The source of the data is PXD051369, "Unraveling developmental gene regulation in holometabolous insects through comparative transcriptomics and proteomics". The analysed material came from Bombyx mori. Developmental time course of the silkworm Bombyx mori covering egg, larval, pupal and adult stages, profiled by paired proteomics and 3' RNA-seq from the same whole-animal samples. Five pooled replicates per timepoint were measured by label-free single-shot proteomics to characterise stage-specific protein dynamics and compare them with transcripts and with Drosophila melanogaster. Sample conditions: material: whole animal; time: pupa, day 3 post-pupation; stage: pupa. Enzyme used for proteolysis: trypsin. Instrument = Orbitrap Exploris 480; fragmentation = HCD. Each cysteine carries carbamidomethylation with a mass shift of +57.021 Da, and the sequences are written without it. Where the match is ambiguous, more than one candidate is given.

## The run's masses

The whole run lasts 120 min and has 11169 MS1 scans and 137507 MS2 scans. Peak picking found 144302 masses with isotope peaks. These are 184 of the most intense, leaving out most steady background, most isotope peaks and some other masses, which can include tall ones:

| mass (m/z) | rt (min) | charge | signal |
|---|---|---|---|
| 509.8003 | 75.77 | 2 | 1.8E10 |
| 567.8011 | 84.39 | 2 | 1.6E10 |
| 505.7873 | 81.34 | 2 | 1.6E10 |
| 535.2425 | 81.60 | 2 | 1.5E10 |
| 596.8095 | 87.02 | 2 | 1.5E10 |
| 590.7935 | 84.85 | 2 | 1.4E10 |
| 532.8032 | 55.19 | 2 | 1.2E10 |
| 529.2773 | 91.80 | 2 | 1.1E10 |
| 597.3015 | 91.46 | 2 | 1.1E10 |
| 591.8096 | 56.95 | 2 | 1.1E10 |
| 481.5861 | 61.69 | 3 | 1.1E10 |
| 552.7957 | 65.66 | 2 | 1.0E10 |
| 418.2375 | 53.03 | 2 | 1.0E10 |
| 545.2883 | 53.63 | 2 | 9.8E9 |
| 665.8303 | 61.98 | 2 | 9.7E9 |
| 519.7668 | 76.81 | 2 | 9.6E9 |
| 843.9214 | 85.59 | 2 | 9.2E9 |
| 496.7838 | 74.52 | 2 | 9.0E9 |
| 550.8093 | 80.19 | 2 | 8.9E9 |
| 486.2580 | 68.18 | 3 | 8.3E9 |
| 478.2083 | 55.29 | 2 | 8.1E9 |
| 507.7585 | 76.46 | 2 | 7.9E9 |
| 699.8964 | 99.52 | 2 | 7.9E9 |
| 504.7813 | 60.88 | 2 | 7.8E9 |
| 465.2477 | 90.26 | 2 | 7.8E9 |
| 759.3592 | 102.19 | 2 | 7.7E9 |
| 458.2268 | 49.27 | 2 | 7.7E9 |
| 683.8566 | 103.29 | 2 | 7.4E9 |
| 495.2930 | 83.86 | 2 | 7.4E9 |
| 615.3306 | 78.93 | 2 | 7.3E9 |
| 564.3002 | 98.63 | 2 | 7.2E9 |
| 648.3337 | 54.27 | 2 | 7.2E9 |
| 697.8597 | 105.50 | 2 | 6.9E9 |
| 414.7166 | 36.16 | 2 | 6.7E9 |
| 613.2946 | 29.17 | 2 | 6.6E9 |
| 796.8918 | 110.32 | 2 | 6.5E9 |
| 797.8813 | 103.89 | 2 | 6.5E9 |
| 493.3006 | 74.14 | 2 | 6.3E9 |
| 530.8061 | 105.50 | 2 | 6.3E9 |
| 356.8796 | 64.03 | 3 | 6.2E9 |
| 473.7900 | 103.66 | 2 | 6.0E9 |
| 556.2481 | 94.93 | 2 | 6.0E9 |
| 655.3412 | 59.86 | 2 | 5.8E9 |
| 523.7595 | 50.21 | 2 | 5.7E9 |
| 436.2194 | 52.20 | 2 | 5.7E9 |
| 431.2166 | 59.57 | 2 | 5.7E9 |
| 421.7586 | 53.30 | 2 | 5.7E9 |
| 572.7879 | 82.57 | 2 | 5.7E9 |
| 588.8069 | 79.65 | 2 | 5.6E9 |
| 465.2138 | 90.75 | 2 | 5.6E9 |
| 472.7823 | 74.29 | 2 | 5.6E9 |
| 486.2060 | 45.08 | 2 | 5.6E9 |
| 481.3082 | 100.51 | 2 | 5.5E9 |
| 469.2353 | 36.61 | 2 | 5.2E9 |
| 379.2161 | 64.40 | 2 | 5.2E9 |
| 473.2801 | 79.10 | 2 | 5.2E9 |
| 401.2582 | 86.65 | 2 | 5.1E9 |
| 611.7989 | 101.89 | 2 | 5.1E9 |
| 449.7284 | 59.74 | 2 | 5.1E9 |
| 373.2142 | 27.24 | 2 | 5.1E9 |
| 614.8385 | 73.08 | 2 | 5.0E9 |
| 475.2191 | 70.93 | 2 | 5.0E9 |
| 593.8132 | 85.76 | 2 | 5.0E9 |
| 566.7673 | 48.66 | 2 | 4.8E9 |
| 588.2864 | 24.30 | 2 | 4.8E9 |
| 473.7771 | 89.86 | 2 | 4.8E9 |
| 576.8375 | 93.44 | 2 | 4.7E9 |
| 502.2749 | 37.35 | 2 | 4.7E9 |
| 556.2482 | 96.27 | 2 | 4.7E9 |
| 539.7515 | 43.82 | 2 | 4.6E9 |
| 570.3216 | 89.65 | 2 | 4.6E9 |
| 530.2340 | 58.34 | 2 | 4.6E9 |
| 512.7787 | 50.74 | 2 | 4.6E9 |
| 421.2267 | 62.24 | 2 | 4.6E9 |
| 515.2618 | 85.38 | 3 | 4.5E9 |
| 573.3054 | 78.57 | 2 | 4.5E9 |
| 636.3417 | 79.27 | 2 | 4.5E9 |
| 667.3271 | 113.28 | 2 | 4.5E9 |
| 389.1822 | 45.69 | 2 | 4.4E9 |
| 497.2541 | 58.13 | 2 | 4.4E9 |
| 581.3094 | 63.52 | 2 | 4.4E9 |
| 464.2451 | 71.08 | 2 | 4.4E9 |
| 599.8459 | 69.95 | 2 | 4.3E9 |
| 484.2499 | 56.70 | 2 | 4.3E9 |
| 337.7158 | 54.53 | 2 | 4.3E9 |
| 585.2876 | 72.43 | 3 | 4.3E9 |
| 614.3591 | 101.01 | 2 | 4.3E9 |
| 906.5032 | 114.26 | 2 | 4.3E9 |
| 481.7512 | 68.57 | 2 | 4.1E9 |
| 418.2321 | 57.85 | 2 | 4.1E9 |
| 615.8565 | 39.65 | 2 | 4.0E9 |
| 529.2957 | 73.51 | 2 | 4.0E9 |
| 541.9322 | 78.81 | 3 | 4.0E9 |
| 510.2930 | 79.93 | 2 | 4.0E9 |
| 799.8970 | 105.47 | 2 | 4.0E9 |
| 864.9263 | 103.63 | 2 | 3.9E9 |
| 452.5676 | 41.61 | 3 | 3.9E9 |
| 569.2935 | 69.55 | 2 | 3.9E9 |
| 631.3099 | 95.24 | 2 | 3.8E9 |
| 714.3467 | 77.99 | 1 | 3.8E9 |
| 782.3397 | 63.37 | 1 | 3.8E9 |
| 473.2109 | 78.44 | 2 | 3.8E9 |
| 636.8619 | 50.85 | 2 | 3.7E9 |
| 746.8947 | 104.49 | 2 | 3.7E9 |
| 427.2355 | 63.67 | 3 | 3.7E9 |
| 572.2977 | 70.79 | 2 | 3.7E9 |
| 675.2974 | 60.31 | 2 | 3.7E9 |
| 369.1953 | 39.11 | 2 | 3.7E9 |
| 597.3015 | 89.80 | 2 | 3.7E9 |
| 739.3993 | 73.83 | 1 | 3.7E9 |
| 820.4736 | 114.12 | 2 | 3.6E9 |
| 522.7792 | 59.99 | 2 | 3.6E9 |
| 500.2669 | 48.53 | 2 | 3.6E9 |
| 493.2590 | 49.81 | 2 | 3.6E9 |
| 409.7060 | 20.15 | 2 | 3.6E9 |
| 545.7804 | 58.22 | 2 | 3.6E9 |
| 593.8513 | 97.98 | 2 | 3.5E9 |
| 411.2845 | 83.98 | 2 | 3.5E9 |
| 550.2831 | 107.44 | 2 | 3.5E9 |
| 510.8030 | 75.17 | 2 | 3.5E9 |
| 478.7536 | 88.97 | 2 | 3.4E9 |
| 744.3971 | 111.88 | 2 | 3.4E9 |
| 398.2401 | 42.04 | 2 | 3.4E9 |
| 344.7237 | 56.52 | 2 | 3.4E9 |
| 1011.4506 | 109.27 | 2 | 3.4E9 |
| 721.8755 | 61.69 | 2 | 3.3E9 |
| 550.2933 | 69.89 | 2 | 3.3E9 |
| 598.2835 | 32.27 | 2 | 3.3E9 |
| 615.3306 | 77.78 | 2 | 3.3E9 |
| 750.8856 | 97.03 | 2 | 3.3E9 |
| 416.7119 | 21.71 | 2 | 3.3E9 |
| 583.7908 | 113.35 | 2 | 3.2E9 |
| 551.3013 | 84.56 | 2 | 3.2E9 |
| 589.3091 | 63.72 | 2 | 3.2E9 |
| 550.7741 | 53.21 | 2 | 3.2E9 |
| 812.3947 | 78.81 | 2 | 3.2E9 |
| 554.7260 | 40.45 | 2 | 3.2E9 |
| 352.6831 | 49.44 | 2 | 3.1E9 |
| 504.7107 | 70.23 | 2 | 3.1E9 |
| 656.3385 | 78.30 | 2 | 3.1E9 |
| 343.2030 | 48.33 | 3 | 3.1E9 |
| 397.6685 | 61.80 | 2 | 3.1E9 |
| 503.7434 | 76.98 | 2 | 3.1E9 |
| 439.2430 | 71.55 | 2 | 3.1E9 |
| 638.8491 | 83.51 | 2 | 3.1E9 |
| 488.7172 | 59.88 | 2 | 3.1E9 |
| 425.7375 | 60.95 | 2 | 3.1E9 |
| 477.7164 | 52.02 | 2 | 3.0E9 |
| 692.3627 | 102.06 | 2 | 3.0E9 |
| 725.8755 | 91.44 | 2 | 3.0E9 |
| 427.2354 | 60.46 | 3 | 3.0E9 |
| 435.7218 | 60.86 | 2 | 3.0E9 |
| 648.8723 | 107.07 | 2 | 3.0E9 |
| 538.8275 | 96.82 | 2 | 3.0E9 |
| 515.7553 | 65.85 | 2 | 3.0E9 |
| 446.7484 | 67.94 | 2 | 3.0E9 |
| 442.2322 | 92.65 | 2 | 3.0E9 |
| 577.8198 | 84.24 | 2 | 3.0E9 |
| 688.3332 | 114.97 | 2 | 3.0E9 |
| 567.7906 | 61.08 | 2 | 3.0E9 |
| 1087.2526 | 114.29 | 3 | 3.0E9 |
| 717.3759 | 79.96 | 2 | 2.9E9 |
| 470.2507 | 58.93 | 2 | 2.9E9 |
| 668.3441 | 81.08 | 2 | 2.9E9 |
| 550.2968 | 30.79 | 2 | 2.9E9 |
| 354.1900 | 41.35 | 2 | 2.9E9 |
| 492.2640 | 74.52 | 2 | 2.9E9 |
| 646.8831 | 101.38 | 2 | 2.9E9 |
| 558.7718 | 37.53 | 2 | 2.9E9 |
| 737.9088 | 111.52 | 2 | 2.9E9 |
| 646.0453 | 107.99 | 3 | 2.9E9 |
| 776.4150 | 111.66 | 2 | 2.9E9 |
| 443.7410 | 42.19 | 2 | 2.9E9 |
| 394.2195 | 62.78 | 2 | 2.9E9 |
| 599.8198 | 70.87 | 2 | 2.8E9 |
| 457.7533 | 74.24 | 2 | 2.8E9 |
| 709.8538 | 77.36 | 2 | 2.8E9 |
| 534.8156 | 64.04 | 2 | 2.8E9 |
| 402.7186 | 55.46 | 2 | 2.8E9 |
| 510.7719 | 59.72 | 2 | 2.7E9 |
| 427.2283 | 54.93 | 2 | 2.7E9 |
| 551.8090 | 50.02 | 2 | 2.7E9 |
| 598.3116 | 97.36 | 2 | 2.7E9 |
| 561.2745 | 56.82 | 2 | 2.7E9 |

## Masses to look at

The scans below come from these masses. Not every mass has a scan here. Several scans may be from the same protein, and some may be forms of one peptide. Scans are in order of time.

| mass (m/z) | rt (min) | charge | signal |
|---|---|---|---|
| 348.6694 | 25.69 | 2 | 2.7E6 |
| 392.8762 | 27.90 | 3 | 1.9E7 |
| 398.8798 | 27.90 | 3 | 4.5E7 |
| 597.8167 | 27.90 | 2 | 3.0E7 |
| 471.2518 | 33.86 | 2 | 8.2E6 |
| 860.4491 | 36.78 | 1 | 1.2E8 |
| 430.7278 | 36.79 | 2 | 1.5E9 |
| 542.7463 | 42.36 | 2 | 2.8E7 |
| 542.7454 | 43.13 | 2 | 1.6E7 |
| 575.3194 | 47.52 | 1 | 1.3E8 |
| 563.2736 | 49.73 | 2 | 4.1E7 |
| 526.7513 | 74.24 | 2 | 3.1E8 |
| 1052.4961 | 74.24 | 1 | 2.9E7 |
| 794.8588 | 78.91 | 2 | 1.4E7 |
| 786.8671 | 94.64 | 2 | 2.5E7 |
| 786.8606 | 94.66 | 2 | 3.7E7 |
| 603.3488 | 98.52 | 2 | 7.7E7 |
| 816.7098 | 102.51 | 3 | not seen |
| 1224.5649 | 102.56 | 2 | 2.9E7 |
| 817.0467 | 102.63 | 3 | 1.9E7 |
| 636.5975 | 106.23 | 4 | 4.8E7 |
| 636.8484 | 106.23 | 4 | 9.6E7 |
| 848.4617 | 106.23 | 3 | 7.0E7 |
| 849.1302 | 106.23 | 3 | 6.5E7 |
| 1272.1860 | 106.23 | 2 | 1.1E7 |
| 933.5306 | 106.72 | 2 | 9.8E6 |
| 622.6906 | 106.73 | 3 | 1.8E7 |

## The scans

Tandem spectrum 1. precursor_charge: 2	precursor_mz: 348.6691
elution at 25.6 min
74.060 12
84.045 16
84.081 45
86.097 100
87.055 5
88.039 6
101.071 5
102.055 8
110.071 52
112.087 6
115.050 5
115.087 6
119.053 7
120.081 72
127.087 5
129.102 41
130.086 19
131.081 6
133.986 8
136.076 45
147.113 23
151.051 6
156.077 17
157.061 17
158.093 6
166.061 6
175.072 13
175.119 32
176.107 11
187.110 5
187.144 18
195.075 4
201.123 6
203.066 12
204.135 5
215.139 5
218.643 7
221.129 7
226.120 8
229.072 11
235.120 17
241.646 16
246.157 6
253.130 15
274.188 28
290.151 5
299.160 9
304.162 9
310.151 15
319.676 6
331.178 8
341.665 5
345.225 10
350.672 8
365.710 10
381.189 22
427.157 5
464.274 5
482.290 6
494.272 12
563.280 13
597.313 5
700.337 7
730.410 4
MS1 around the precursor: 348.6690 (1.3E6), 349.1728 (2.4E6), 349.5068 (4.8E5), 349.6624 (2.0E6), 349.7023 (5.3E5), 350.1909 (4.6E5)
First choice: SDLAGPH (confidence 0.85)
Protein: Carboxylic ester hydrolase (100141431, B0FGV8)
Ion assignments: 156.077 y1 | 253.130 y2 | 310.151 y3 | 381.189 y4 | 494.272 y5 | 203.066 b2 | 235.120 y2-H2O | 175.072 a2 | 226.120 int(AGP) | 86.097 imm(L/I) | 88.039 imm(D) | 110.071 imm(H)

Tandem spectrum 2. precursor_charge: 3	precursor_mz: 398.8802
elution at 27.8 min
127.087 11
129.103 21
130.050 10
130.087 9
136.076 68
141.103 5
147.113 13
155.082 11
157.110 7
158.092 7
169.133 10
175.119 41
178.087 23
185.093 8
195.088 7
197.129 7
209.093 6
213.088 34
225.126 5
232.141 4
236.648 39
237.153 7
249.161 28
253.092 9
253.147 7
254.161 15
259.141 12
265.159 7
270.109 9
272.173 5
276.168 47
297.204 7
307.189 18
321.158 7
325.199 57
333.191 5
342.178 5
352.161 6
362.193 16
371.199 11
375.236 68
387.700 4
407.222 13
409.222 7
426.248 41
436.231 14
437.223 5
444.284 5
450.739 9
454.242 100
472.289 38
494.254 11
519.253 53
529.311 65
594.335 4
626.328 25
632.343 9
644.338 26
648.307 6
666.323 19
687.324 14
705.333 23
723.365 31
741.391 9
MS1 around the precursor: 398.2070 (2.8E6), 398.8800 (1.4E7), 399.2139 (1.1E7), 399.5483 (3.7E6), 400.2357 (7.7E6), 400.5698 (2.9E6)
First choice: RPAEPDGPVTR (confidence 0.99)
Protein: Carboxylic ester hydrolase (100141431, B0FGV8)
Ion assignments: 175.119 y1 | 276.168 y2 | 375.236 y3 | 472.289 y4 | 236.648 y4^2 | 529.311 y5 | 265.159 y5^2 | 644.338 y6 | 741.391 y7 | 371.199 y7^2 | 254.161 b2 | 325.199 b3 | 454.242 b4 | 666.323 b6 | 157.110 y1-H2O | 158.092 y1-NH3 | 259.141 y2-NH3 | 626.328 y6-H2O | 362.193 y7-H2O^2 | 307.189 b3-H2O | 436.231 b4-H2O | 648.307 b6-H2O | 705.333 b7-H2O | 297.204 a3 | 426.248 a4 | 127.087 int(GP-CO) | 155.082 int(GP) | 169.133 int(PV-CO) | 185.093 int(PD-CO) | 197.129 int(PV) | 213.088 int(PD) | 270.109 int(PDG)

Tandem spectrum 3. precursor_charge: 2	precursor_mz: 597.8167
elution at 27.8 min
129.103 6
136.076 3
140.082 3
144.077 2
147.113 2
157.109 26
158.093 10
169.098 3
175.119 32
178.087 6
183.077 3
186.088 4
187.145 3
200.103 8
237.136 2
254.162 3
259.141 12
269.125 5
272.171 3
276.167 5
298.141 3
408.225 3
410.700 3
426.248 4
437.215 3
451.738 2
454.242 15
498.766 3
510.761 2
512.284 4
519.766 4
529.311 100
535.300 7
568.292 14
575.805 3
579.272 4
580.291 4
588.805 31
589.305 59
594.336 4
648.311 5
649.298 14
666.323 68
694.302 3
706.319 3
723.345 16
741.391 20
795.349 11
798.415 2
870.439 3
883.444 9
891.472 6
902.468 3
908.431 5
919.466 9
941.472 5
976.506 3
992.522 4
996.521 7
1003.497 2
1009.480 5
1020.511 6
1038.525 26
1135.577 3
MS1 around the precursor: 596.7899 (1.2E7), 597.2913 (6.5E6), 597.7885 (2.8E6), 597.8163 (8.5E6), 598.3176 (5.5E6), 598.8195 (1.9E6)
The same neutral mass as scan 2, at another charge and at about the same time. Shared peaks include scan 2's b2, b4, b6, y1, y2, y5 and y7.
First choice: RPAEPDGPVTR (confidence 0.99)
Protein: Carboxylic ester hydrolase (100141431, B0FGV8)
Ion assignments: 175.119 y1 | 276.167 y2 | 529.311 y5 | 741.391 y7 | 870.439 y8 | 941.472 y9 | 1038.525 y10 | 519.766 y10^2 | 254.162 b2 | 454.242 b4 | 666.323 b6 | 723.345 b7 | 410.700 b8^2 | 919.466 b9 | 1020.511 b10 | 510.761 b10^2 | 157.109 y1-H2O | 158.093 y1-NH3 | 259.141 y2-NH3 | 512.284 y5-NH3 | 237.136 b2-NH3 | 437.215 b4-NH3 | 648.311 b6-H2O | 649.298 b6-NH3 | 706.319 b7-NH3 | 1003.497 b10-NH3 | 426.248 a4 | 891.472 a9 | 992.522 a10 | 589.305 precursor-NH3^2 | 169.098 int(PA) | 298.141 int(PAE)

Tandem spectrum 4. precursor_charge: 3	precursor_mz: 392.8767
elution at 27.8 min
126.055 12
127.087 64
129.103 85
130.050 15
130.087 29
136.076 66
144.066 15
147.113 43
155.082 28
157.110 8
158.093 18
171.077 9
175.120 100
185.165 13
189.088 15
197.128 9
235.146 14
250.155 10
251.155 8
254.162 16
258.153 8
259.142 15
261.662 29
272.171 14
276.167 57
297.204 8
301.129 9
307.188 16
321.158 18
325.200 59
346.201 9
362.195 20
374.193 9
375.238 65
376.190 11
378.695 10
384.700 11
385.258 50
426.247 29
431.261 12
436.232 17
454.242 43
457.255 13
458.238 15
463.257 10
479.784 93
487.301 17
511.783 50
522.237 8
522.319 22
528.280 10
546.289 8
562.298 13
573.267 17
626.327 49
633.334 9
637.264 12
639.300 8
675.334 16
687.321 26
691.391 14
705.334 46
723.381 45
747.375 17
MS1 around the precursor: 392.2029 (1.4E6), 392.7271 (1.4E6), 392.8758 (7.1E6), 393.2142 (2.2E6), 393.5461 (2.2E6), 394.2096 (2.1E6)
Relative to scan 2, this peptide measures about 18.01 Da lighter. Recurring here: that scan's b2, b3, b4, y1, y2 and y3. Shifted by that mass, divided by the ion's charge: that scan's y6 to 626.327, y7 to 723.381, y7^2 to 362.195.
First choice: RPAEPD(-h2o)GPVTR (confidence 0.85)
Protein: Carboxylic ester hydrolase (100141431, B0FGV8)
Ion assignments: 175.120 y1 | 276.167 y2 | 375.238 y3 | 626.327 y6 | 723.381 y7 | 362.195 y7^2 | 254.162 b2 | 325.200 b3 | 454.242 b4 | 705.334 b7 | 157.110 y1-H2O | 158.093 y1-NH3 | 259.142 y2-NH3 | 307.188 b3-H2O | 436.232 b4-H2O | 687.321 b7-H2O | 297.204 a3 | 426.247 a4

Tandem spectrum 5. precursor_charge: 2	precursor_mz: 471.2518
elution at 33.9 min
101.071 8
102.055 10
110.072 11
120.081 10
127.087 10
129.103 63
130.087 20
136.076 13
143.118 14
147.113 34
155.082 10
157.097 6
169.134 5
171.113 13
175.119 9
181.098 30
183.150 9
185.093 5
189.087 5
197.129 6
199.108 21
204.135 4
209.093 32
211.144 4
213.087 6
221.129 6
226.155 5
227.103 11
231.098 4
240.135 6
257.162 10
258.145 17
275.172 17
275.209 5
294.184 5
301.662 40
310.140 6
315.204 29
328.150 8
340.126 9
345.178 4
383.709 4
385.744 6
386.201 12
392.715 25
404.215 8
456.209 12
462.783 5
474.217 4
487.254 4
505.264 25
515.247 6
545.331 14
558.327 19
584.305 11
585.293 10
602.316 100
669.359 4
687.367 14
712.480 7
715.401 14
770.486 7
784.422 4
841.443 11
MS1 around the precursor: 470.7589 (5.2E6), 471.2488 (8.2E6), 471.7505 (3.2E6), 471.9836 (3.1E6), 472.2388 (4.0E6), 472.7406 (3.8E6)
First choice: EPLPTEQK (confidence 0.98)
Protein: Carboxylic ester hydrolase (100141431, B0FGV8)
Ion assignments: 147.113 y1 | 275.172 y2 | 404.215 y3 | 505.264 y4 | 602.316 y5 | 301.662 y5^2 | 715.401 y6 | 227.103 b2 | 129.103 y1-H2O | 130.087 y1-NH3 | 257.162 y2-H2O | 258.145 y2-NH3 | 386.201 y3-H2O | 487.254 y4-H2O | 584.305 y5-H2O | 585.293 y5-NH3 | 209.093 b2-H2O | 102.055 a1 | 199.108 a2 | 183.150 int(PL-CO) | 211.144 int(PL) | 213.087 int(TE-H2O) | 231.098 int(TE) | 310.140 int(PTE-H2O) | 328.150 int(PTE) | 456.209 int(PTEQ) | 101.071 imm(Q)

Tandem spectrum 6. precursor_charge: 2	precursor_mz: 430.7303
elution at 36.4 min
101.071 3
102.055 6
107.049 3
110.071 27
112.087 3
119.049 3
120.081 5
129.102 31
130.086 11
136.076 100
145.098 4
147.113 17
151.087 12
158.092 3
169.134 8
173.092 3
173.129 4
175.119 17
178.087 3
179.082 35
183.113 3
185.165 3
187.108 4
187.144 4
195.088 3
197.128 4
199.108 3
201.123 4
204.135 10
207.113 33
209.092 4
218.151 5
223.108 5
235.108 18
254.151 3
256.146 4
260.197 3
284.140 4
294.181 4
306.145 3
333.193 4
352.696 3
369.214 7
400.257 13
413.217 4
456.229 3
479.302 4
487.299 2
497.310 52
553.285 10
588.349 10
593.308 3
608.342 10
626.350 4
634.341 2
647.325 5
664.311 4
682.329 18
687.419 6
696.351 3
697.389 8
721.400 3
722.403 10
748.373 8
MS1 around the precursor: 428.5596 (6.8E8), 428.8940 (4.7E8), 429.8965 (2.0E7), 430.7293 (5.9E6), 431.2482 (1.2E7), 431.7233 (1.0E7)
First choice: YAEPPVGK (confidence 0.99)
Protein: Carboxylic ester hydrolase (100141431, B0FGV8)
Ion assignments: 147.113 y1 | 204.135 y2 | 400.257 y4 | 497.310 y5 | 626.350 y6 | 697.389 y7 | 235.108 b2 | 129.102 y1-H2O | 130.086 y1-NH3 | 187.108 y2-NH3 | 608.342 y6-H2O | 207.113 a2 | 169.134 int(PV-CO) | 197.128 int(PV) | 254.151 int(PVG) | 294.181 int(PPV) | 102.055 imm(E) | 136.076 imm(Y)

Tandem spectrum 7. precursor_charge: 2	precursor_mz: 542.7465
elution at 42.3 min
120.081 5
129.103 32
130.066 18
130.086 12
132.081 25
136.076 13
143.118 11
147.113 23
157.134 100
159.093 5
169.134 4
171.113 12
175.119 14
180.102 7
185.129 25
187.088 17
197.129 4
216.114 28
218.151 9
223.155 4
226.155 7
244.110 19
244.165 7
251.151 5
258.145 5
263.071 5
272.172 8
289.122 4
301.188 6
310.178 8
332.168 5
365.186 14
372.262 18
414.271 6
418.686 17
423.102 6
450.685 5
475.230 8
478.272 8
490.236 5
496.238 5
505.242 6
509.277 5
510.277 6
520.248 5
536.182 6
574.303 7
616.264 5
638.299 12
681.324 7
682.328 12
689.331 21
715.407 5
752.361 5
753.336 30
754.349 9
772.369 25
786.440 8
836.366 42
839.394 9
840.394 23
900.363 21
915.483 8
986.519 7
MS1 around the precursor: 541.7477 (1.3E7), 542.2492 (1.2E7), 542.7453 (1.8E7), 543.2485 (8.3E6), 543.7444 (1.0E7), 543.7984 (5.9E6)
First choice: AIM(ox)DCLM(ox)AK (confidence 0.99)
Protein: Carboxylic ester hydrolase (100141431, B0FGV8)
Ion assignments: 147.113 y1 | 218.151 y2 | 365.186 y3 | 478.272 y4 | 638.299 y5 | 753.336 y6 | 900.363 y7 | 450.685 y7^2 | 185.129 b2 | 332.168 b3 | 129.103 y1-H2O | 130.086 y1-NH3 | 301.188 y3-CH4SO | 414.271 y4-CH4SO | 574.303 y5-CH4SO | 689.331 y6-CH4SO | 836.366 y7-CH4SO | 418.686 y7-CH4SO^2 | 157.134 a2 | 423.102 int(M(ox)DC) | 536.182 int(IM(ox)DC)
Likely co-fragmented peptide: GWSAGDAQYK (2+, m/z 541.75): 244.110 b2 | 310.178 y2 | 509.277 y4 | 681.324 y6 | 752.361 y7 | 839.394 y8

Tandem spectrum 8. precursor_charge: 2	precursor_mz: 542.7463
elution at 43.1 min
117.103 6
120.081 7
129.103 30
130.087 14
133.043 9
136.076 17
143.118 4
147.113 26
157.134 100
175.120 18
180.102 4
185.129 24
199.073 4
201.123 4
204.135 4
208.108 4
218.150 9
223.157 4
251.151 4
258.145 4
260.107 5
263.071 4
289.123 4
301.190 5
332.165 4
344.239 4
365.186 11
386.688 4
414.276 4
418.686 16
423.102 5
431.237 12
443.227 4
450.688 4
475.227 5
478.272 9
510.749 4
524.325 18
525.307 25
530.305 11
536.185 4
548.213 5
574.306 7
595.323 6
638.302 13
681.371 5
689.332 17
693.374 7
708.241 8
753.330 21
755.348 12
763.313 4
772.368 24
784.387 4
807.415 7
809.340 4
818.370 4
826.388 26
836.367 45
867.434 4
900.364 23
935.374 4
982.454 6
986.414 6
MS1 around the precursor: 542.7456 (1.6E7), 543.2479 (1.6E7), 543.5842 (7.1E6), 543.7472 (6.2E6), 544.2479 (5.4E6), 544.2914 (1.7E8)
Same precursor as scan 7. The peaks in common include that scan's y1, y2, y3, y4, y5, y6, y7 and y7^2.
First choice: AIM(ox)DCLM(ox)AK (confidence 0.99)
Protein: Carboxylic ester hydrolase (100141431, B0FGV8)
Ion assignments: 147.113 y1 | 218.150 y2 | 365.186 y3 | 478.272 y4 | 638.302 y5 | 753.330 y6 | 900.364 y7 | 450.688 y7^2 | 185.129 b2 | 332.165 b3 | 129.103 y1-H2O | 130.087 y1-NH3 | 201.123 y2-NH3 | 301.190 y3-CH4SO | 574.306 y5-CH4SO | 689.332 y6-CH4SO | 836.367 y7-CH4SO | 418.686 y7-CH4SO^2 | 157.134 a2 | 510.749 precursor-CH4SO^2 | 423.102 int(M(ox)DC) | 536.185 int(IM(ox)DC) | 133.043 imm(C(cam))
Likely co-fragmented peptide: DRM(ox)ECLNYVQQR (3+, m/z 543.25): 175.120 y1 | 431.237 y3 | 530.305 y4 | 548.213 b4 | 693.374 y5 | 708.241 b5 | 807.415 y6 | 935.374 b7

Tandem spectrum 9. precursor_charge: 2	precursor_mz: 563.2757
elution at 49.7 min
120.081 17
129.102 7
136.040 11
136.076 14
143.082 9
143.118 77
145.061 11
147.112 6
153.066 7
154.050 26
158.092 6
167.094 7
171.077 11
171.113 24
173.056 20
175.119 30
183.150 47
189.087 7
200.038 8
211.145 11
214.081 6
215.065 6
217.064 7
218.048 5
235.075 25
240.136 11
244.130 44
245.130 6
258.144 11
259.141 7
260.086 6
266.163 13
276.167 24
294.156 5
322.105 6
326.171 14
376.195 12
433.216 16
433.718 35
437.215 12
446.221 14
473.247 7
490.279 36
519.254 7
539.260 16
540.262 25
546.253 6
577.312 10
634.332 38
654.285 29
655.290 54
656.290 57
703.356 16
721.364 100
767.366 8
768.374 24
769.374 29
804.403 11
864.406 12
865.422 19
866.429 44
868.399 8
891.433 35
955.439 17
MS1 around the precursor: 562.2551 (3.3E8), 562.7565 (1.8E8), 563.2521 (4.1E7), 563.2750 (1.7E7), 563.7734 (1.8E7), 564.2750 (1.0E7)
First choice: GISM(ox)SGSPFAR (confidence 0.90)
Protein: Carboxylic ester hydrolase (100141431, B0FGV8)
Ion assignments: 175.119 y1 | 490.279 y4 | 577.312 y5 | 634.332 y6 | 721.364 y7 | 868.399 y8 | 955.439 y9 | 171.113 b2 | 258.144 b3 | 158.092 y1-NH3 | 376.195 y3-NH3 | 473.247 y4-NH3 | 703.356 y7-H2O | 804.403 y8-CH4SO | 891.433 y9-CH4SO | 240.136 b3-H2O | 143.118 a2 | 322.105 int(SM(ox)S) | 120.081 imm(F)

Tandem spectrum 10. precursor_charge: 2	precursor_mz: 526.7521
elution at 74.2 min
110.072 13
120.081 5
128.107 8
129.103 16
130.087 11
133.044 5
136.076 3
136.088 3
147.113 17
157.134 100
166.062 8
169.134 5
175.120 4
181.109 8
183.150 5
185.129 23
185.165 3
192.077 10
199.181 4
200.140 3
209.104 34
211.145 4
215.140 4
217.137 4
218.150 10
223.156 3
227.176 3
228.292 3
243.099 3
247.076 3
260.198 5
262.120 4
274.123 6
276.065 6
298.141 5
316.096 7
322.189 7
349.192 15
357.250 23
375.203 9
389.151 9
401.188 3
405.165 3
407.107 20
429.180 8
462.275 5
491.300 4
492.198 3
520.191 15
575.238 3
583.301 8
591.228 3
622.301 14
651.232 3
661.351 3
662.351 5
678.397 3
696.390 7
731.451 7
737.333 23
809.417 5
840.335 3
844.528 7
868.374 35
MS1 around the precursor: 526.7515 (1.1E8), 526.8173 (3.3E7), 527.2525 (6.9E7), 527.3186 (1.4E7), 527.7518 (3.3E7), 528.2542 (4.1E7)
Compared with scan 8, the neutral mass is about 31.99 Da lighter. Recurring here: that scan's b2, y1 and y2. Shifted by that mass: that scan's y7 to 868.374.
First choice: AIMDCLMAK (confidence 0.99)
Protein: Carboxylic ester hydrolase (100141431, B0FGV8)
Ion assignments: 147.113 y1 | 218.150 y2 | 349.192 y3 | 462.275 y4 | 622.301 y5 | 737.333 y6 | 868.374 y7 | 185.129 b2 | 591.228 b5 | 129.103 y1-H2O | 130.087 y1-NH3 | 200.140 y2-H2O | 157.134 a2 | 247.076 int(MD) | 274.123 int(CL) | 276.065 int(DC) | 389.151 int(DCL) | 405.165 int(CLM) | 407.107 int(MDC) | 520.191 int(IMDC) | 133.044 imm(C(cam))
Likely co-fragmented peptide: AHIFNIPLK (2+, m/z 526.82): 209.104 b2 | 260.198 y2 | 322.189 b3 | 357.250 y3 | 583.301 b5 | 731.451 y6 | 844.528 y7

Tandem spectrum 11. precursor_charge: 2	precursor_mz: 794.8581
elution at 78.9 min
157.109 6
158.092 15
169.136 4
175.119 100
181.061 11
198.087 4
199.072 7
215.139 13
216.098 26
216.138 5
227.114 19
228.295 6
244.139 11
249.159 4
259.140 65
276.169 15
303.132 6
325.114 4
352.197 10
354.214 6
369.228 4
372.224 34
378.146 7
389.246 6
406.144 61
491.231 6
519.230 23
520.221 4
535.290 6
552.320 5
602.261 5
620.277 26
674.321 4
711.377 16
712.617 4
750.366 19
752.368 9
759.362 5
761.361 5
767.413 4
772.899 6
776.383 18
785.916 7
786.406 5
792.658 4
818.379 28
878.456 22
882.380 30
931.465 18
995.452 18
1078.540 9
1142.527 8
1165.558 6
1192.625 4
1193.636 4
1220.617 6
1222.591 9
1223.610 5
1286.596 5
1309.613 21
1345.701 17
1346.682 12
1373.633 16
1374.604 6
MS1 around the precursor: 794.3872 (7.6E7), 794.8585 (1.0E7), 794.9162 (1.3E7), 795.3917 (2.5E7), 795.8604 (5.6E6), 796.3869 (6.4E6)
First choice: SQSGSFLGSWM(ox)ETR (confidence 0.99)
Protein: Carboxylic ester hydrolase (100141431, B0FGV8)
Ion assignments: 175.119 y1 | 276.169 y2 | 882.380 y7 | 995.452 y8 | 1142.527 y9 | 1286.596 y11 | 1373.633 y12 | 216.098 b2 | 303.132 b3 | 157.109 y1-H2O | 158.092 y1-NH3 | 259.140 y2-NH3 | 761.361 y6-CH4SO | 818.379 y7-CH4SO | 931.465 y8-CH4SO | 1078.540 y9-CH4SO | 1222.591 y11-CH4SO | 1309.613 y12-CH4SO | 198.087 b2-H2O | 199.072 b2-NH3
Likely co-fragmented peptide: SRPALADGFGTFPPR (2+, m/z 794.92): 244.139 b2 | 369.228 y3 | 711.377 b7 | 878.456 y8 | 1220.617 b12 | 1345.701 y13

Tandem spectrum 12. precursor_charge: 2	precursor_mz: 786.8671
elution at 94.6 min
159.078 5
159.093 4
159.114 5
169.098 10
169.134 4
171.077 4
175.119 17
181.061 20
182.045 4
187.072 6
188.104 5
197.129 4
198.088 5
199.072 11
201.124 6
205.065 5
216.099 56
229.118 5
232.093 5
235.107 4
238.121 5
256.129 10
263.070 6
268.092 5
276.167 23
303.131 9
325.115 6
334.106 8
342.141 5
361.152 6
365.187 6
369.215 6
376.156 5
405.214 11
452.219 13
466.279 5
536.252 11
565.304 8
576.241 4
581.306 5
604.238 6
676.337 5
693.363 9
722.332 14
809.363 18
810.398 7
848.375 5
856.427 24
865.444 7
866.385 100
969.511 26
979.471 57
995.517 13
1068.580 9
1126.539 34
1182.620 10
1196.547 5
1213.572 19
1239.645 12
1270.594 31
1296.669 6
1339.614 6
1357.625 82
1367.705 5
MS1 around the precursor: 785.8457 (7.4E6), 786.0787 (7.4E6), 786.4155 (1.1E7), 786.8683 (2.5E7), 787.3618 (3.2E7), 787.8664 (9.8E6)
Compared with scan 11, the neutral mass is about 15.98 Da lighter. Shared peaks include that scan's b2, b3, y1 and y2. Shifted by that mass: scan 11's y7 to 866.385, y8 to 979.471, y9 to 1126.539, y11 to 1270.594, y12 to 1357.625.
First choice: SQSGSFLGSWMETR (confidence 0.90)
Protein: Carboxylic ester hydrolase (100141431, B0FGV8)
Ion assignments: 175.119 y1 | 276.167 y2 | 405.214 y3 | 536.252 y4 | 722.332 y5 | 809.363 y6 | 866.385 y7 | 979.471 y8 | 1126.539 y9 | 1213.572 y10 | 1270.594 y11 | 1357.625 y12 | 216.099 b2 | 303.131 b3 | 848.375 y7-H2O | 1196.547 y10-NH3 | 1339.614 y12-H2O | 198.088 b2-H2O | 199.072 b2-NH3 | 342.141 b4-H2O | 576.241 b6-H2O | 188.104 a2 | 232.093 int(SGS) | 235.107 int(SF) | 159.093 imm(W)

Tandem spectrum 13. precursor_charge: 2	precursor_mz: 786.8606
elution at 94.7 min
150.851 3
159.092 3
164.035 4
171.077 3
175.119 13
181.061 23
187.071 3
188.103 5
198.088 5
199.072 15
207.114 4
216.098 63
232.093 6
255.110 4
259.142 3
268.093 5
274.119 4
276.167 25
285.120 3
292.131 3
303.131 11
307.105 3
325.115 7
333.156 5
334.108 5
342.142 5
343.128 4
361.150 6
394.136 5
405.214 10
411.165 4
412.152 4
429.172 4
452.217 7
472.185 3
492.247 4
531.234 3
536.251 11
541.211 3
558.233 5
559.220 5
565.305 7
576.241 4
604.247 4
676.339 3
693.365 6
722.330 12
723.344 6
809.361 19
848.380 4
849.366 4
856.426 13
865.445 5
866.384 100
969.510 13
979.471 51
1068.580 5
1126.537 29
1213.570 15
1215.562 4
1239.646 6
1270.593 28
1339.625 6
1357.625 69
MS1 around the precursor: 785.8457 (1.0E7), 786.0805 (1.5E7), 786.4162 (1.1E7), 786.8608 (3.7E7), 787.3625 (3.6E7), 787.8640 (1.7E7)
Same precursor as scan 12 and at about the same time. Recurring here: that scan's y5, y6, y7, y8, y9, y10, y11 and y12.
First choice: SQSGSFLGSWMETR (confidence 0.99)
Protein: Carboxylic ester hydrolase (100141431, B0FGV8)
Ion assignments: 175.119 y1 | 276.167 y2 | 405.214 y3 | 536.251 y4 | 722.330 y5 | 809.361 y6 | 866.384 y7 | 979.471 y8 | 1126.537 y9 | 1213.570 y10 | 1270.593 y11 | 1357.625 y12 | 216.098 b2 | 303.131 b3 | 259.142 y2-NH3 | 848.380 y7-H2O | 849.366 y7-NH3 | 198.088 b2-H2O | 199.072 b2-NH3 | 285.120 b3-H2O | 342.142 b4-H2O | 343.128 b4-NH3 | 429.172 b5-H2O | 576.241 b6-H2O | 188.103 a2 | 232.093 int(SGS) | 274.119 int(SW) | 292.131 int(GSF) | 159.092 imm(W)

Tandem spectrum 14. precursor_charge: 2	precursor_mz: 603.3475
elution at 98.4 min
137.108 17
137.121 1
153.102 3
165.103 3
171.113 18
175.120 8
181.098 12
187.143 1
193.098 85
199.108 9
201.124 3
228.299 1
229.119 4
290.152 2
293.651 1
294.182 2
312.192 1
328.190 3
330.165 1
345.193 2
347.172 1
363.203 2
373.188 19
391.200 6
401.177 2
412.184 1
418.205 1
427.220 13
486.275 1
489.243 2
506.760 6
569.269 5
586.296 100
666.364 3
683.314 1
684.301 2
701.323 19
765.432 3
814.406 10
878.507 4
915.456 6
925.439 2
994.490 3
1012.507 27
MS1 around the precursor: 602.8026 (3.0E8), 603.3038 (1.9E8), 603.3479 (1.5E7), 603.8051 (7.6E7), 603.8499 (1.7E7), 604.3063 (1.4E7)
First choice: DIVLVTINYR (confidence 0.35); DLVLVTINYR (confidence 0.35)
The sequence fits with Ile and with Leu.
Protein: Carboxylic ester hydrolase (100141431, B0FGV8), if the peptide is right
Ion assignments for the first candidate: 175.120 y1 | 666.364 y5 | 765.432 y6 | 878.507 y7 | 229.119 b2 | 328.190 b3 | 201.124 a2

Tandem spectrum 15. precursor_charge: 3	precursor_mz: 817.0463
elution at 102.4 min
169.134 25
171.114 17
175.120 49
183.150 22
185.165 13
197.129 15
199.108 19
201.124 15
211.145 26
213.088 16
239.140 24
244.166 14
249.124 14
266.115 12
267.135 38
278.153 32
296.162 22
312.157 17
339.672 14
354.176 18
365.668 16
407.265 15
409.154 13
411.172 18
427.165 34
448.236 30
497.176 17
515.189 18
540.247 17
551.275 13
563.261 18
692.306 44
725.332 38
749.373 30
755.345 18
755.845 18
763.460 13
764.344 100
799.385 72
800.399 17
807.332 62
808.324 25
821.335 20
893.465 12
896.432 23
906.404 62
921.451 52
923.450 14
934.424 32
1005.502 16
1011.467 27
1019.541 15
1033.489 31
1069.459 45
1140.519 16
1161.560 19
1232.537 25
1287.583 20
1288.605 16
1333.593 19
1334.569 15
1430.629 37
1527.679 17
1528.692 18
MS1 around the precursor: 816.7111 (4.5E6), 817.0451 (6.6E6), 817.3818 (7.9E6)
First choice: EGPACPLPVPPTYYVDEDCLR at M+1 (confidence 0.99)
Protein: a variant or close relative of Carboxylic ester hydrolase (100141431, B0FGV8)
Ion assignments: 175.120 y1 | 448.236 y3 | 563.261 y4 | 692.306 y5 | 807.332 y6 | 906.404 y7 | 1069.459 y8 | 1232.537 y9 | 1333.593 y10 | 1430.629 y11 | 1527.679 y12 | 764.344 y12^2 | 515.189 b5 | 725.332 b7 | 921.451 b9 | 755.345 y12-H2O^2 | 266.115 b3-H2O | 497.176 b5-H2O | 169.134 int(PV-CO) | 171.114 int(PT-CO) | 183.150 int(PL-CO) | 197.129 int(PV) | 199.108 int(PT) | 211.145 int(PL) | 278.153 int(PPT-H2O) | 296.162 int(PPT) | 407.265 int(PLPV) | 755.845 y12-H2O^2 M+1 | 1528.692 y12 M+1

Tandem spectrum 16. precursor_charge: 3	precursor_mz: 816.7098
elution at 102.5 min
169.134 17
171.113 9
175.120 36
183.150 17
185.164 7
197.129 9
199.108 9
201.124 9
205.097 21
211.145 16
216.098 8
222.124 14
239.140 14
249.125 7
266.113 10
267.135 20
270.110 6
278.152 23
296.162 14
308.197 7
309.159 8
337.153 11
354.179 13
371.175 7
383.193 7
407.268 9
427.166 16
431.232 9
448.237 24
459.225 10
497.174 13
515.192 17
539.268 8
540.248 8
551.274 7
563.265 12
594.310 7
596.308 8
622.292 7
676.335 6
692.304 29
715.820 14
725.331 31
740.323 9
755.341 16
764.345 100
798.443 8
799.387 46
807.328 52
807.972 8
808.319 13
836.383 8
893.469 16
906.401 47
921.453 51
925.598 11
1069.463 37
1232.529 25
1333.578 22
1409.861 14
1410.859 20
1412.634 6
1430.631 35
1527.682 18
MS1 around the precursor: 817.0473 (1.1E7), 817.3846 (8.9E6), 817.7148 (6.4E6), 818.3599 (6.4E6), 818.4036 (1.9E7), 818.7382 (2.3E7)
First choice: EGPACPLPVPPTYYVDEDCLR (confidence 0.99)
Protein: a variant or close relative of Carboxylic ester hydrolase (100141431, B0FGV8)
Ion assignments: 175.120 y1 | 448.237 y3 | 563.265 y4 | 692.304 y5 | 807.328 y6 | 906.401 y7 | 1069.463 y8 | 1232.529 y9 | 1333.578 y10 | 1430.631 y11 | 715.820 y11^2 | 1527.682 y12 | 764.345 y12^2 | 515.192 b5 | 725.331 b7 | 921.453 b9 | 755.341 y12-H2O^2 | 266.113 b3-H2O | 337.153 b4-H2O | 169.134 int(PV-CO) | 171.113 int(PT-CO) | 183.150 int(PL-CO) | 197.129 int(PV) | 199.108 int(PT) | 211.145 int(PL) | 278.152 int(PPT-H2O) | 296.162 int(PPT) | 308.197 int(PLP) | 371.175 int(CPL) | 407.268 int(PLPV) | 459.225 int(PPTY) | 539.268 int(PACPL) | 622.292 int(PPTYY)

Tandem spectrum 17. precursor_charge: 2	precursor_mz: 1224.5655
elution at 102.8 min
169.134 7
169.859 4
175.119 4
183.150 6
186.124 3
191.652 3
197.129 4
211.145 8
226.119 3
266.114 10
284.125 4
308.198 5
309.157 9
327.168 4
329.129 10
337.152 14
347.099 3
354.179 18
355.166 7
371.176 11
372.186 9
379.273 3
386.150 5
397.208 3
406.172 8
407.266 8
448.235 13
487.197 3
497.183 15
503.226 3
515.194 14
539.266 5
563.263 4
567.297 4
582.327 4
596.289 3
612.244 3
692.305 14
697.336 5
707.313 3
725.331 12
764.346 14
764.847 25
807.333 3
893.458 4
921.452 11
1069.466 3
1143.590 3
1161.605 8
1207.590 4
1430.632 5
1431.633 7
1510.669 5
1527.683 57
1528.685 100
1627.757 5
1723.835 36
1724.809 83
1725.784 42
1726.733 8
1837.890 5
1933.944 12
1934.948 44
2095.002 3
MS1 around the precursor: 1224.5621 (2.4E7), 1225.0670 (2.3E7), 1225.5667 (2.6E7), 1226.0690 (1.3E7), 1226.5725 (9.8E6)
The same neutral mass as scan 16, at another charge and at about the same time. The peaks in common include that scan's y3, y4, y5, y6, y8, y11, y12 and y12^2.
First choice: EGPACPLPVPPTYYVDEDCLR (confidence 0.99)
Protein: a variant or close relative of Carboxylic ester hydrolase (100141431, B0FGV8)
Ion assignments: 175.119 y1 | 448.235 y3 | 563.263 y4 | 692.305 y5 | 807.333 y6 | 1069.466 y8 | 1430.632 y11 | 1527.683 y12 | 764.346 y12^2 | 1933.944 y16 | 284.125 b3 | 355.166 b4 | 515.194 b5 | 612.244 b6 | 725.331 b7 | 921.452 b9 | 1510.669 y12-NH3 | 266.114 b3-H2O | 337.152 b4-H2O | 497.183 b5-H2O | 327.168 a4 | 487.197 a5 | 697.336 a7 | 893.458 a9 | 226.119 int(GPA) | 308.198 int(PLP) | 329.129 int(PAC) | 371.176 int(CPL) | 386.150 int(GPAC) | 407.266 int(PLPV) | 539.266 int(PACPL) | 764.847 y12^2 M+1 | 1431.633 y11 M+1 | 1528.685 y12 M+1

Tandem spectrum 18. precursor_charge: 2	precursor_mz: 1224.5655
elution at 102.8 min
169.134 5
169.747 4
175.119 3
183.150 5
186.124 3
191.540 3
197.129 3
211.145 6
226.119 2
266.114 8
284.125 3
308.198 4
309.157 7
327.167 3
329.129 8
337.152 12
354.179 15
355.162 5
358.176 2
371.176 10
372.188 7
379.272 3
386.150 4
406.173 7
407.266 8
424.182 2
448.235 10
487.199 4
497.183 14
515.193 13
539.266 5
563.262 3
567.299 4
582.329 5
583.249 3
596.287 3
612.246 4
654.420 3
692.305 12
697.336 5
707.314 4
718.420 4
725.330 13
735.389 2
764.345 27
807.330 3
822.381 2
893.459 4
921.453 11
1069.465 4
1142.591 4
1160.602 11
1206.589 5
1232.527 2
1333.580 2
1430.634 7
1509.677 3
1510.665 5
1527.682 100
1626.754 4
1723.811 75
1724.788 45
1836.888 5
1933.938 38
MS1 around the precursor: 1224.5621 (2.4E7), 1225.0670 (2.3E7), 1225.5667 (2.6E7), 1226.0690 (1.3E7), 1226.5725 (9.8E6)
Same precursor as scan 17 and at about the same time. Recurring here: scan 17's y4, y5, y6, y8, y11, y12, y12^2 and y16.
First choice: EGPACPLPVPPTYYVDEDCLR (confidence 0.99)
Protein: a variant or close relative of Carboxylic ester hydrolase (100141431, B0FGV8)
Ion assignments: 175.119 y1 | 448.235 y3 | 563.262 y4 | 692.305 y5 | 807.330 y6 | 1069.465 y8 | 1232.527 y9 | 1333.580 y10 | 1430.634 y11 | 1527.682 y12 | 764.345 y12^2 | 1626.754 y13 | 1723.811 y14 | 1836.888 y15 | 1933.938 y16 | 284.125 b3 | 355.162 b4 | 515.193 b5 | 612.246 b6 | 725.330 b7 | 822.381 b8 | 921.453 b9 | 1509.677 y12-H2O | 1510.665 y12-NH3 | 266.114 b3-H2O | 337.152 b4-H2O | 497.183 b5-H2O | 707.314 b7-H2O | 327.167 a4 | 487.199 a5 | 697.336 a7 | 893.459 a9 | 169.134 int(PV-CO) | 183.150 int(PL-CO) | 197.129 int(PV) | 211.145 int(PL) | 226.119 int(GPA) | 308.198 int(PLP) | 329.129 int(PAC) | 371.176 int(CPL) | 386.150 int(GPAC) | 407.266 int(PLPV) | 539.266 int(PACPL)

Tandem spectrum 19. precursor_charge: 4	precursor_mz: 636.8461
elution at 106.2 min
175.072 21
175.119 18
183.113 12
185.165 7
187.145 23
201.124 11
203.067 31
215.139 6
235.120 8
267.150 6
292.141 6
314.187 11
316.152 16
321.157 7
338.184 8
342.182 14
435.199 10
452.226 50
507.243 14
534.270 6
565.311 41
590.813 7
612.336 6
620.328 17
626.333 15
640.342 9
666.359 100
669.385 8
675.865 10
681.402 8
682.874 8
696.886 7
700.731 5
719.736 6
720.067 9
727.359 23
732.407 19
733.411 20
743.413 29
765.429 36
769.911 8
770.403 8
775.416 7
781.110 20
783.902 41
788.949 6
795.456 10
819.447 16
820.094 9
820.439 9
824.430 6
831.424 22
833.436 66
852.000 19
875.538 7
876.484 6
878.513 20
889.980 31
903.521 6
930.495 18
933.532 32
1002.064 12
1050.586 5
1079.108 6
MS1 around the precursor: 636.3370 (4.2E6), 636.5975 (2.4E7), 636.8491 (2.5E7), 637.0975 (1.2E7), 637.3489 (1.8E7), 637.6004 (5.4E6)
First choice: SDLAGPHYLLDRDLVLVTINYR at M+1 (confidence 0.99)
Protein: Carboxylic ester hydrolase (100141431, B0FGV8)
Ion assignments: 175.119 y1 | 338.184 y2 | 452.226 y3 | 565.311 y4 | 666.359 y5 | 765.429 y6 | 878.513 y7 | 681.402 y11^2 | 795.456 y13^2 | 852.000 y14^2 | 933.532 y15^2 | 1002.064 y16^2 | 1050.586 y17^2 | 700.731 y17^3 | 1079.108 y18^2 | 719.736 y18^3 | 743.413 y19^3 | 781.110 y20^3 | 819.447 y21^3 | 203.067 b2 | 316.152 b3 | 727.359 b13^2 | 783.902 b14^2 | 833.436 b15^2 | 889.980 b16^2 | 321.157 y2-NH3 | 435.199 y3-NH3 | 824.430 b15-H2O^2 | 175.072 a2 | 183.113 int(VT-H2O) | 187.145 int(TI-CO) | 201.124 int(VT) | 215.139 int(TI) | 235.120 int(PH) | 292.141 int(GPH) | 720.067 y18^3 M+1

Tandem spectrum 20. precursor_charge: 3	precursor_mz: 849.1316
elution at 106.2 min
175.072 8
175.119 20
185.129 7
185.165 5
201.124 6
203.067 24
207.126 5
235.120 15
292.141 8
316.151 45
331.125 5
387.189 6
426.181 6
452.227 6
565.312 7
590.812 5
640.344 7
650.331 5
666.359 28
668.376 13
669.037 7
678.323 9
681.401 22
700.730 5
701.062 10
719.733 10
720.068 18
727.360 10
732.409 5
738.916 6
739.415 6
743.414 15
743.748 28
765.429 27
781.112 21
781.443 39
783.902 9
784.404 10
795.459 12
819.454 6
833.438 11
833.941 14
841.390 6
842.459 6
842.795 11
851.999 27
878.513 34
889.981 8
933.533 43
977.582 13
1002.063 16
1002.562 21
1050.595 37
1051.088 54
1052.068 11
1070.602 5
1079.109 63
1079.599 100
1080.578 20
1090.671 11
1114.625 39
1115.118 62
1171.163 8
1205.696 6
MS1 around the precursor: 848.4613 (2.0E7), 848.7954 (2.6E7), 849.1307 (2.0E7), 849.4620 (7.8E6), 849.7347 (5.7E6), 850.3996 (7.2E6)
First choice: SDLAGPHYLLDRDLVLVTINYR at M+2 (confidence 0.99)
Protein: Carboxylic ester hydrolase (100141431, B0FGV8)
Ion assignments: 175.119 y1 | 452.227 y3 | 565.312 y4 | 666.359 y5 | 765.429 y6 | 878.513 y7 | 977.582 y8 | 1090.671 y9 | 1205.696 y10 | 681.401 y11^2 | 738.916 y12^2 | 795.459 y13^2 | 851.999 y14^2 | 933.533 y15^2 | 1002.063 y16^2 | 1050.595 y17^2 | 1079.109 y18^2 | 1114.625 y19^2 | 743.414 y19^3 | 1171.163 y20^2 | 781.112 y20^3 | 819.454 y21^3 | 203.067 b2 | 316.151 b3 | 387.189 b4 | 678.323 b7 | 841.390 b8 | 727.360 b13^2 | 783.902 b14^2 | 833.438 b15^2 | 889.981 b16^2 | 175.072 a2 | 650.331 a7 | 842.459 precursor-H2O^3 | 842.795 precursor-NH3^3 | 185.129 int(LA) | 201.124 int(VT) | 207.126 int(PH-CO) | 235.120 int(PH) | 292.141 int(GPH) | 739.415 y12^2 M+1 | 743.748 y19^3 M+1 | 781.443 y20^3 M+1 | 784.404 b14^2 M+1 | 833.941 b15^2 M+1 | 1002.562 y16^2 M+1 | 1051.088 y17^2 M+1 | 1115.118 y19^2 M+1

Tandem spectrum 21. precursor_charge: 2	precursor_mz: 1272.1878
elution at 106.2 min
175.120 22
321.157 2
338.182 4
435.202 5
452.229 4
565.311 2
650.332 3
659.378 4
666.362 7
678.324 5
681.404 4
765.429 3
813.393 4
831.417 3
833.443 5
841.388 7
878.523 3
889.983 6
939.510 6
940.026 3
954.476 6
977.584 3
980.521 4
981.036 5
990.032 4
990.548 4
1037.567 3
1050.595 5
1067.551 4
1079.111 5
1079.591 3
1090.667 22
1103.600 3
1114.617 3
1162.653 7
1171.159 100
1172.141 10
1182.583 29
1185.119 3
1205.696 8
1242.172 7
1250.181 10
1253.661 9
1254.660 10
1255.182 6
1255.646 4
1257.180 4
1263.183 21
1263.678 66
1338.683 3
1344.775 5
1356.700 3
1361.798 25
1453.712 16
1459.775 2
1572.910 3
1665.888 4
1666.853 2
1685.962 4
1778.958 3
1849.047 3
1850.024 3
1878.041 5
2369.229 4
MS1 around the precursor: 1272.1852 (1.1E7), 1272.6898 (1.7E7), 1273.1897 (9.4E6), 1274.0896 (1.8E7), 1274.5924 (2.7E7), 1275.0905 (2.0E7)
First choice: SDLAGPHYLLDRDLVLVTINYR (confidence 0.99)
Protein: Carboxylic ester hydrolase (100141431, B0FGV8)
Ion assignments: 175.120 y1 | 338.182 y2 | 452.229 y3 | 565.311 y4 | 666.362 y5 | 765.429 y6 | 878.523 y7 | 977.584 y8 | 1090.667 y9 | 1205.696 y10 | 1361.798 y11 | 681.404 y11^2 | 1050.595 y17^2 | 1079.111 y18^2 | 1114.617 y19^2 | 1171.159 y20^2 | 678.324 b7 | 841.388 b8 | 954.476 b9 | 1067.551 b10 | 1182.583 b11 | 1338.683 b12 | 1453.712 b13 | 1665.888 b15 | 833.443 b15^2 | 1778.958 b16 | 889.983 b16^2 | 1878.041 b17 | 939.510 b17^2 | 990.032 b18^2 | 1103.600 b20^2 | 2369.229 b21 | 1185.119 b21^2 | 321.157 y2-NH3 | 435.202 y3-NH3 | 1344.775 y11-NH3 | 1459.775 y12-NH3 | 1685.962 y14-NH3 | 1849.047 y15-NH3 | 1162.653 y20-NH3^2 | 981.036 b18-H2O^2 | 1037.567 b19-H2O^2 | 650.332 a7 | 813.393 a8 | 1850.024 a17 | 1263.183 precursor-H2O^2 | 1263.678 precursor-NH3^2

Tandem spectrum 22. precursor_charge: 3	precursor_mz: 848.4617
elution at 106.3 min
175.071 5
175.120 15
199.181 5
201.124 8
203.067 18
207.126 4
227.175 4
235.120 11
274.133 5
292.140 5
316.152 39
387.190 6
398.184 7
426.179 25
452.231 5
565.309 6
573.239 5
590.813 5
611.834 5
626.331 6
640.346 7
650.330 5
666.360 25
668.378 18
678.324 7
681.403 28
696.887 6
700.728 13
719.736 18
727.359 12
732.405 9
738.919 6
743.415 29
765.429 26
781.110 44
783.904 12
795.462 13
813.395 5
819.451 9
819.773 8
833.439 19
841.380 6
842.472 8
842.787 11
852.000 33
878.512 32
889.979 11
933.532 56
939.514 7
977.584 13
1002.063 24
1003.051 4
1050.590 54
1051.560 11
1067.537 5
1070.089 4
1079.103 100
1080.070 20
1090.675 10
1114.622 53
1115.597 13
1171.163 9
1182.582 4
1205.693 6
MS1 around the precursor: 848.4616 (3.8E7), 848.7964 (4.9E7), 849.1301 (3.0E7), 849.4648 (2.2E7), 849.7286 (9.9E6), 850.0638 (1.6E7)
The same neutral mass as scan 21, in a different charge state and at about the same time. The peaks in common include that scan's y8, y9, y10, y11^2, y17^2, y18^2, y19^2 and y20^2.
First choice: SDLAGPHYLLDRDLVLVTINYR (confidence 0.99)
Protein: Carboxylic ester hydrolase (100141431, B0FGV8)
Ion assignments: 175.120 y1 | 452.231 y3 | 565.309 y4 | 666.360 y5 | 765.429 y6 | 878.512 y7 | 977.584 y8 | 1090.675 y9 | 1205.693 y10 | 681.403 y11^2 | 738.919 y12^2 | 795.462 y13^2 | 852.000 y14^2 | 933.532 y15^2 | 1002.063 y16^2 | 1050.590 y17^2 | 1079.103 y18^2 | 1114.622 y19^2 | 743.415 y19^3 | 1171.163 y20^2 | 781.110 y20^3 | 819.451 y21^3 | 203.067 b2 | 316.152 b3 | 387.190 b4 | 678.324 b7 | 841.380 b8 | 1182.582 b11 | 727.359 b13^2 | 783.904 b14^2 | 833.439 b15^2 | 889.979 b16^2 | 939.514 b17^2 | 1070.089 y18-H2O^2 | 175.071 a2 | 650.330 a7 | 813.395 a8 | 842.787 precursor-NH3^3 | 199.181 int(LL-CO) | 201.124 int(VT) | 207.126 int(PH-CO) | 227.175 int(LL) | 235.120 int(PH) | 292.140 int(GPH) | 398.184 int(PHY)

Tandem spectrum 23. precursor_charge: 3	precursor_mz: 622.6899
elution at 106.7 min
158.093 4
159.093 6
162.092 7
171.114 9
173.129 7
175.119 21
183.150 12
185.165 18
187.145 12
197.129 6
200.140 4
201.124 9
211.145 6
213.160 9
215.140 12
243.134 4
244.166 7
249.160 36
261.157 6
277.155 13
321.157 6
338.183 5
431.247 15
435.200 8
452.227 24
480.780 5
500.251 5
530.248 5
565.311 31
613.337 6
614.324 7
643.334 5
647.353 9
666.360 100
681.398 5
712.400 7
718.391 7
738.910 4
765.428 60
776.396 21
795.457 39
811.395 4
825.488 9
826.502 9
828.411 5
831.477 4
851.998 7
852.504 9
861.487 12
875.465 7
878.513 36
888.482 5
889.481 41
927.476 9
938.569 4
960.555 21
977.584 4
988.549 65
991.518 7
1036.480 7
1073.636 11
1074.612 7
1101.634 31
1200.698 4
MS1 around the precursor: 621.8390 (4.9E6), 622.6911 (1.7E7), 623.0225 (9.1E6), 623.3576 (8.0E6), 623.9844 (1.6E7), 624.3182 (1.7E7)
Relative to scan 21, the neutral mass is about 677.31 Da lighter. The peaks in common include scan 21's y2, y3, y4, y5, y6, y7, y8 and y11^2. Shifted by that mass: scan 21's b9 to 277.155 (b2 here), b13 to 776.396 (b6 here), b16 to 1101.634 (b9 here).
First choice: YLLDRDLVLVTINYR (confidence 0.99)
Protein: Carboxylic ester hydrolase (100141431, B0FGV8)
Ion assignments: 175.119 y1 | 338.183 y2 | 452.227 y3 | 565.311 y4 | 666.360 y5 | 765.428 y6 | 878.513 y7 | 977.584 y8 | 681.398 y11^2 | 738.910 y12^2 | 795.457 y13^2 | 851.998 y14^2 | 277.155 b2 | 776.396 b6 | 889.481 b7 | 988.549 b8 | 1101.634 b9 | 1200.698 b10 | 158.093 y1-NH3 | 321.157 y2-NH3 | 435.200 y3-NH3 | 861.487 y7-NH3 | 431.247 y7-NH3^2 | 960.555 y8-NH3 | 480.780 y8-NH3^2 | 1073.636 y9-NH3 | 249.160 a2 | 173.129 int(VT-CO) | 185.165 int(LV-CO) | 187.145 int(TI-CO) | 197.129 int(TI-H2O) | 201.124 int(VT) | 213.160 int(LV) | 215.140 int(TI) | 500.251 int(LDRD) | 852.504 y14^2 M+1

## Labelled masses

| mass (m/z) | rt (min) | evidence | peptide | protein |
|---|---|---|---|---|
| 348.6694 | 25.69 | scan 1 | SDLAGPH | Carboxylic ester hydrolase (B0FGV8) |
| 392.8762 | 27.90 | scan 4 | RPAEPD(-h2o)GPVTR | Carboxylic ester hydrolase (B0FGV8) |
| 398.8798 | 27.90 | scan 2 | RPAEPDGPVTR | Carboxylic ester hydrolase (B0FGV8) |
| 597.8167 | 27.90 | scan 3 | RPAEPDGPVTR | Carboxylic ester hydrolase (B0FGV8) |
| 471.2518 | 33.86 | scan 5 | EPLPTEQK | Carboxylic ester hydrolase (B0FGV8) |
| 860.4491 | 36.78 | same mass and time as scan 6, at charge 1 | YAEPPVGK | Carboxylic ester hydrolase (B0FGV8) |
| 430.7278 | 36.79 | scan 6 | YAEPPVGK | Carboxylic ester hydrolase (B0FGV8) |
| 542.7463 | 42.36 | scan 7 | AIM(ox)DCLM(ox)AK | Carboxylic ester hydrolase (B0FGV8) |
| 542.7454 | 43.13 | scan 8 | AIM(ox)DCLM(ox)AK | Carboxylic ester hydrolase (B0FGV8) |
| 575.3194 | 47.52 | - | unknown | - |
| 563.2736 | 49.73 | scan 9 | GISM(ox)SGSPFAR | Carboxylic ester hydrolase (B0FGV8) |
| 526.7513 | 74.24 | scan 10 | AIMDCLMAK | Carboxylic ester hydrolase (B0FGV8) |
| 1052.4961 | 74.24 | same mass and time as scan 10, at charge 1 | AIMDCLMAK | Carboxylic ester hydrolase (B0FGV8) |
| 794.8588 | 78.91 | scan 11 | SQSGSFLGSWM(ox)ETR | Carboxylic ester hydrolase (B0FGV8) |
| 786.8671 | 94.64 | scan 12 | SQSGSFLGSWMETR | Carboxylic ester hydrolase (B0FGV8) |
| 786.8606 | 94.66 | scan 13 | SQSGSFLGSWMETR | Carboxylic ester hydrolase (B0FGV8) |
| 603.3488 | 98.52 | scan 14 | DIVLVTINYR (only a guess) | Carboxylic ester hydrolase (B0FGV8), if the peptide is right |
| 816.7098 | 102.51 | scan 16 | EGPACPLPVPPTYYVDEDCLR | a variant or close relative of Carboxylic ester hydrolase (B0FGV8) |
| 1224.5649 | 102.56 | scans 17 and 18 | EGPACPLPVPPTYYVDEDCLR | a variant or close relative of Carboxylic ester hydrolase (B0FGV8) |
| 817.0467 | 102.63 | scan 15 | EGPACPLPVPPTYYVDEDCLR at M+1 | a variant or close relative of Carboxylic ester hydrolase (B0FGV8) |
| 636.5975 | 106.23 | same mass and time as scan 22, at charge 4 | SDLAGPHYLLDRDLVLVTINYR | Carboxylic ester hydrolase (B0FGV8) |
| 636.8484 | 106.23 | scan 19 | SDLAGPHYLLDRDLVLVTINYR at M+1 | Carboxylic ester hydrolase (B0FGV8) |
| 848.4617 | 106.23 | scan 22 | SDLAGPHYLLDRDLVLVTINYR | Carboxylic ester hydrolase (B0FGV8) |
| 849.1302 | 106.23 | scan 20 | SDLAGPHYLLDRDLVLVTINYR at M+2 | Carboxylic ester hydrolase (B0FGV8) |
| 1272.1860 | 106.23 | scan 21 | SDLAGPHYLLDRDLVLVTINYR | Carboxylic ester hydrolase (B0FGV8) |
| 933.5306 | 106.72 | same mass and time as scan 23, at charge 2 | YLLDRDLVLVTINYR | Carboxylic ester hydrolase (B0FGV8) |
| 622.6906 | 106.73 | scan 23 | YLLDRDLVLVTINYR | Carboxylic ester hydrolase (B0FGV8) |

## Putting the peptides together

- Scans 1, 2, 3, 4, 5, 6, 7, 8, 9, 10, 11, 12, 13, 15, 16, 17, 18, 19, 20, 21, 22 and 23: 10 peptides of Carboxylic ester hydrolase (100141431, B0FGV8) or of its close relatives. Scan 14 may belong here too.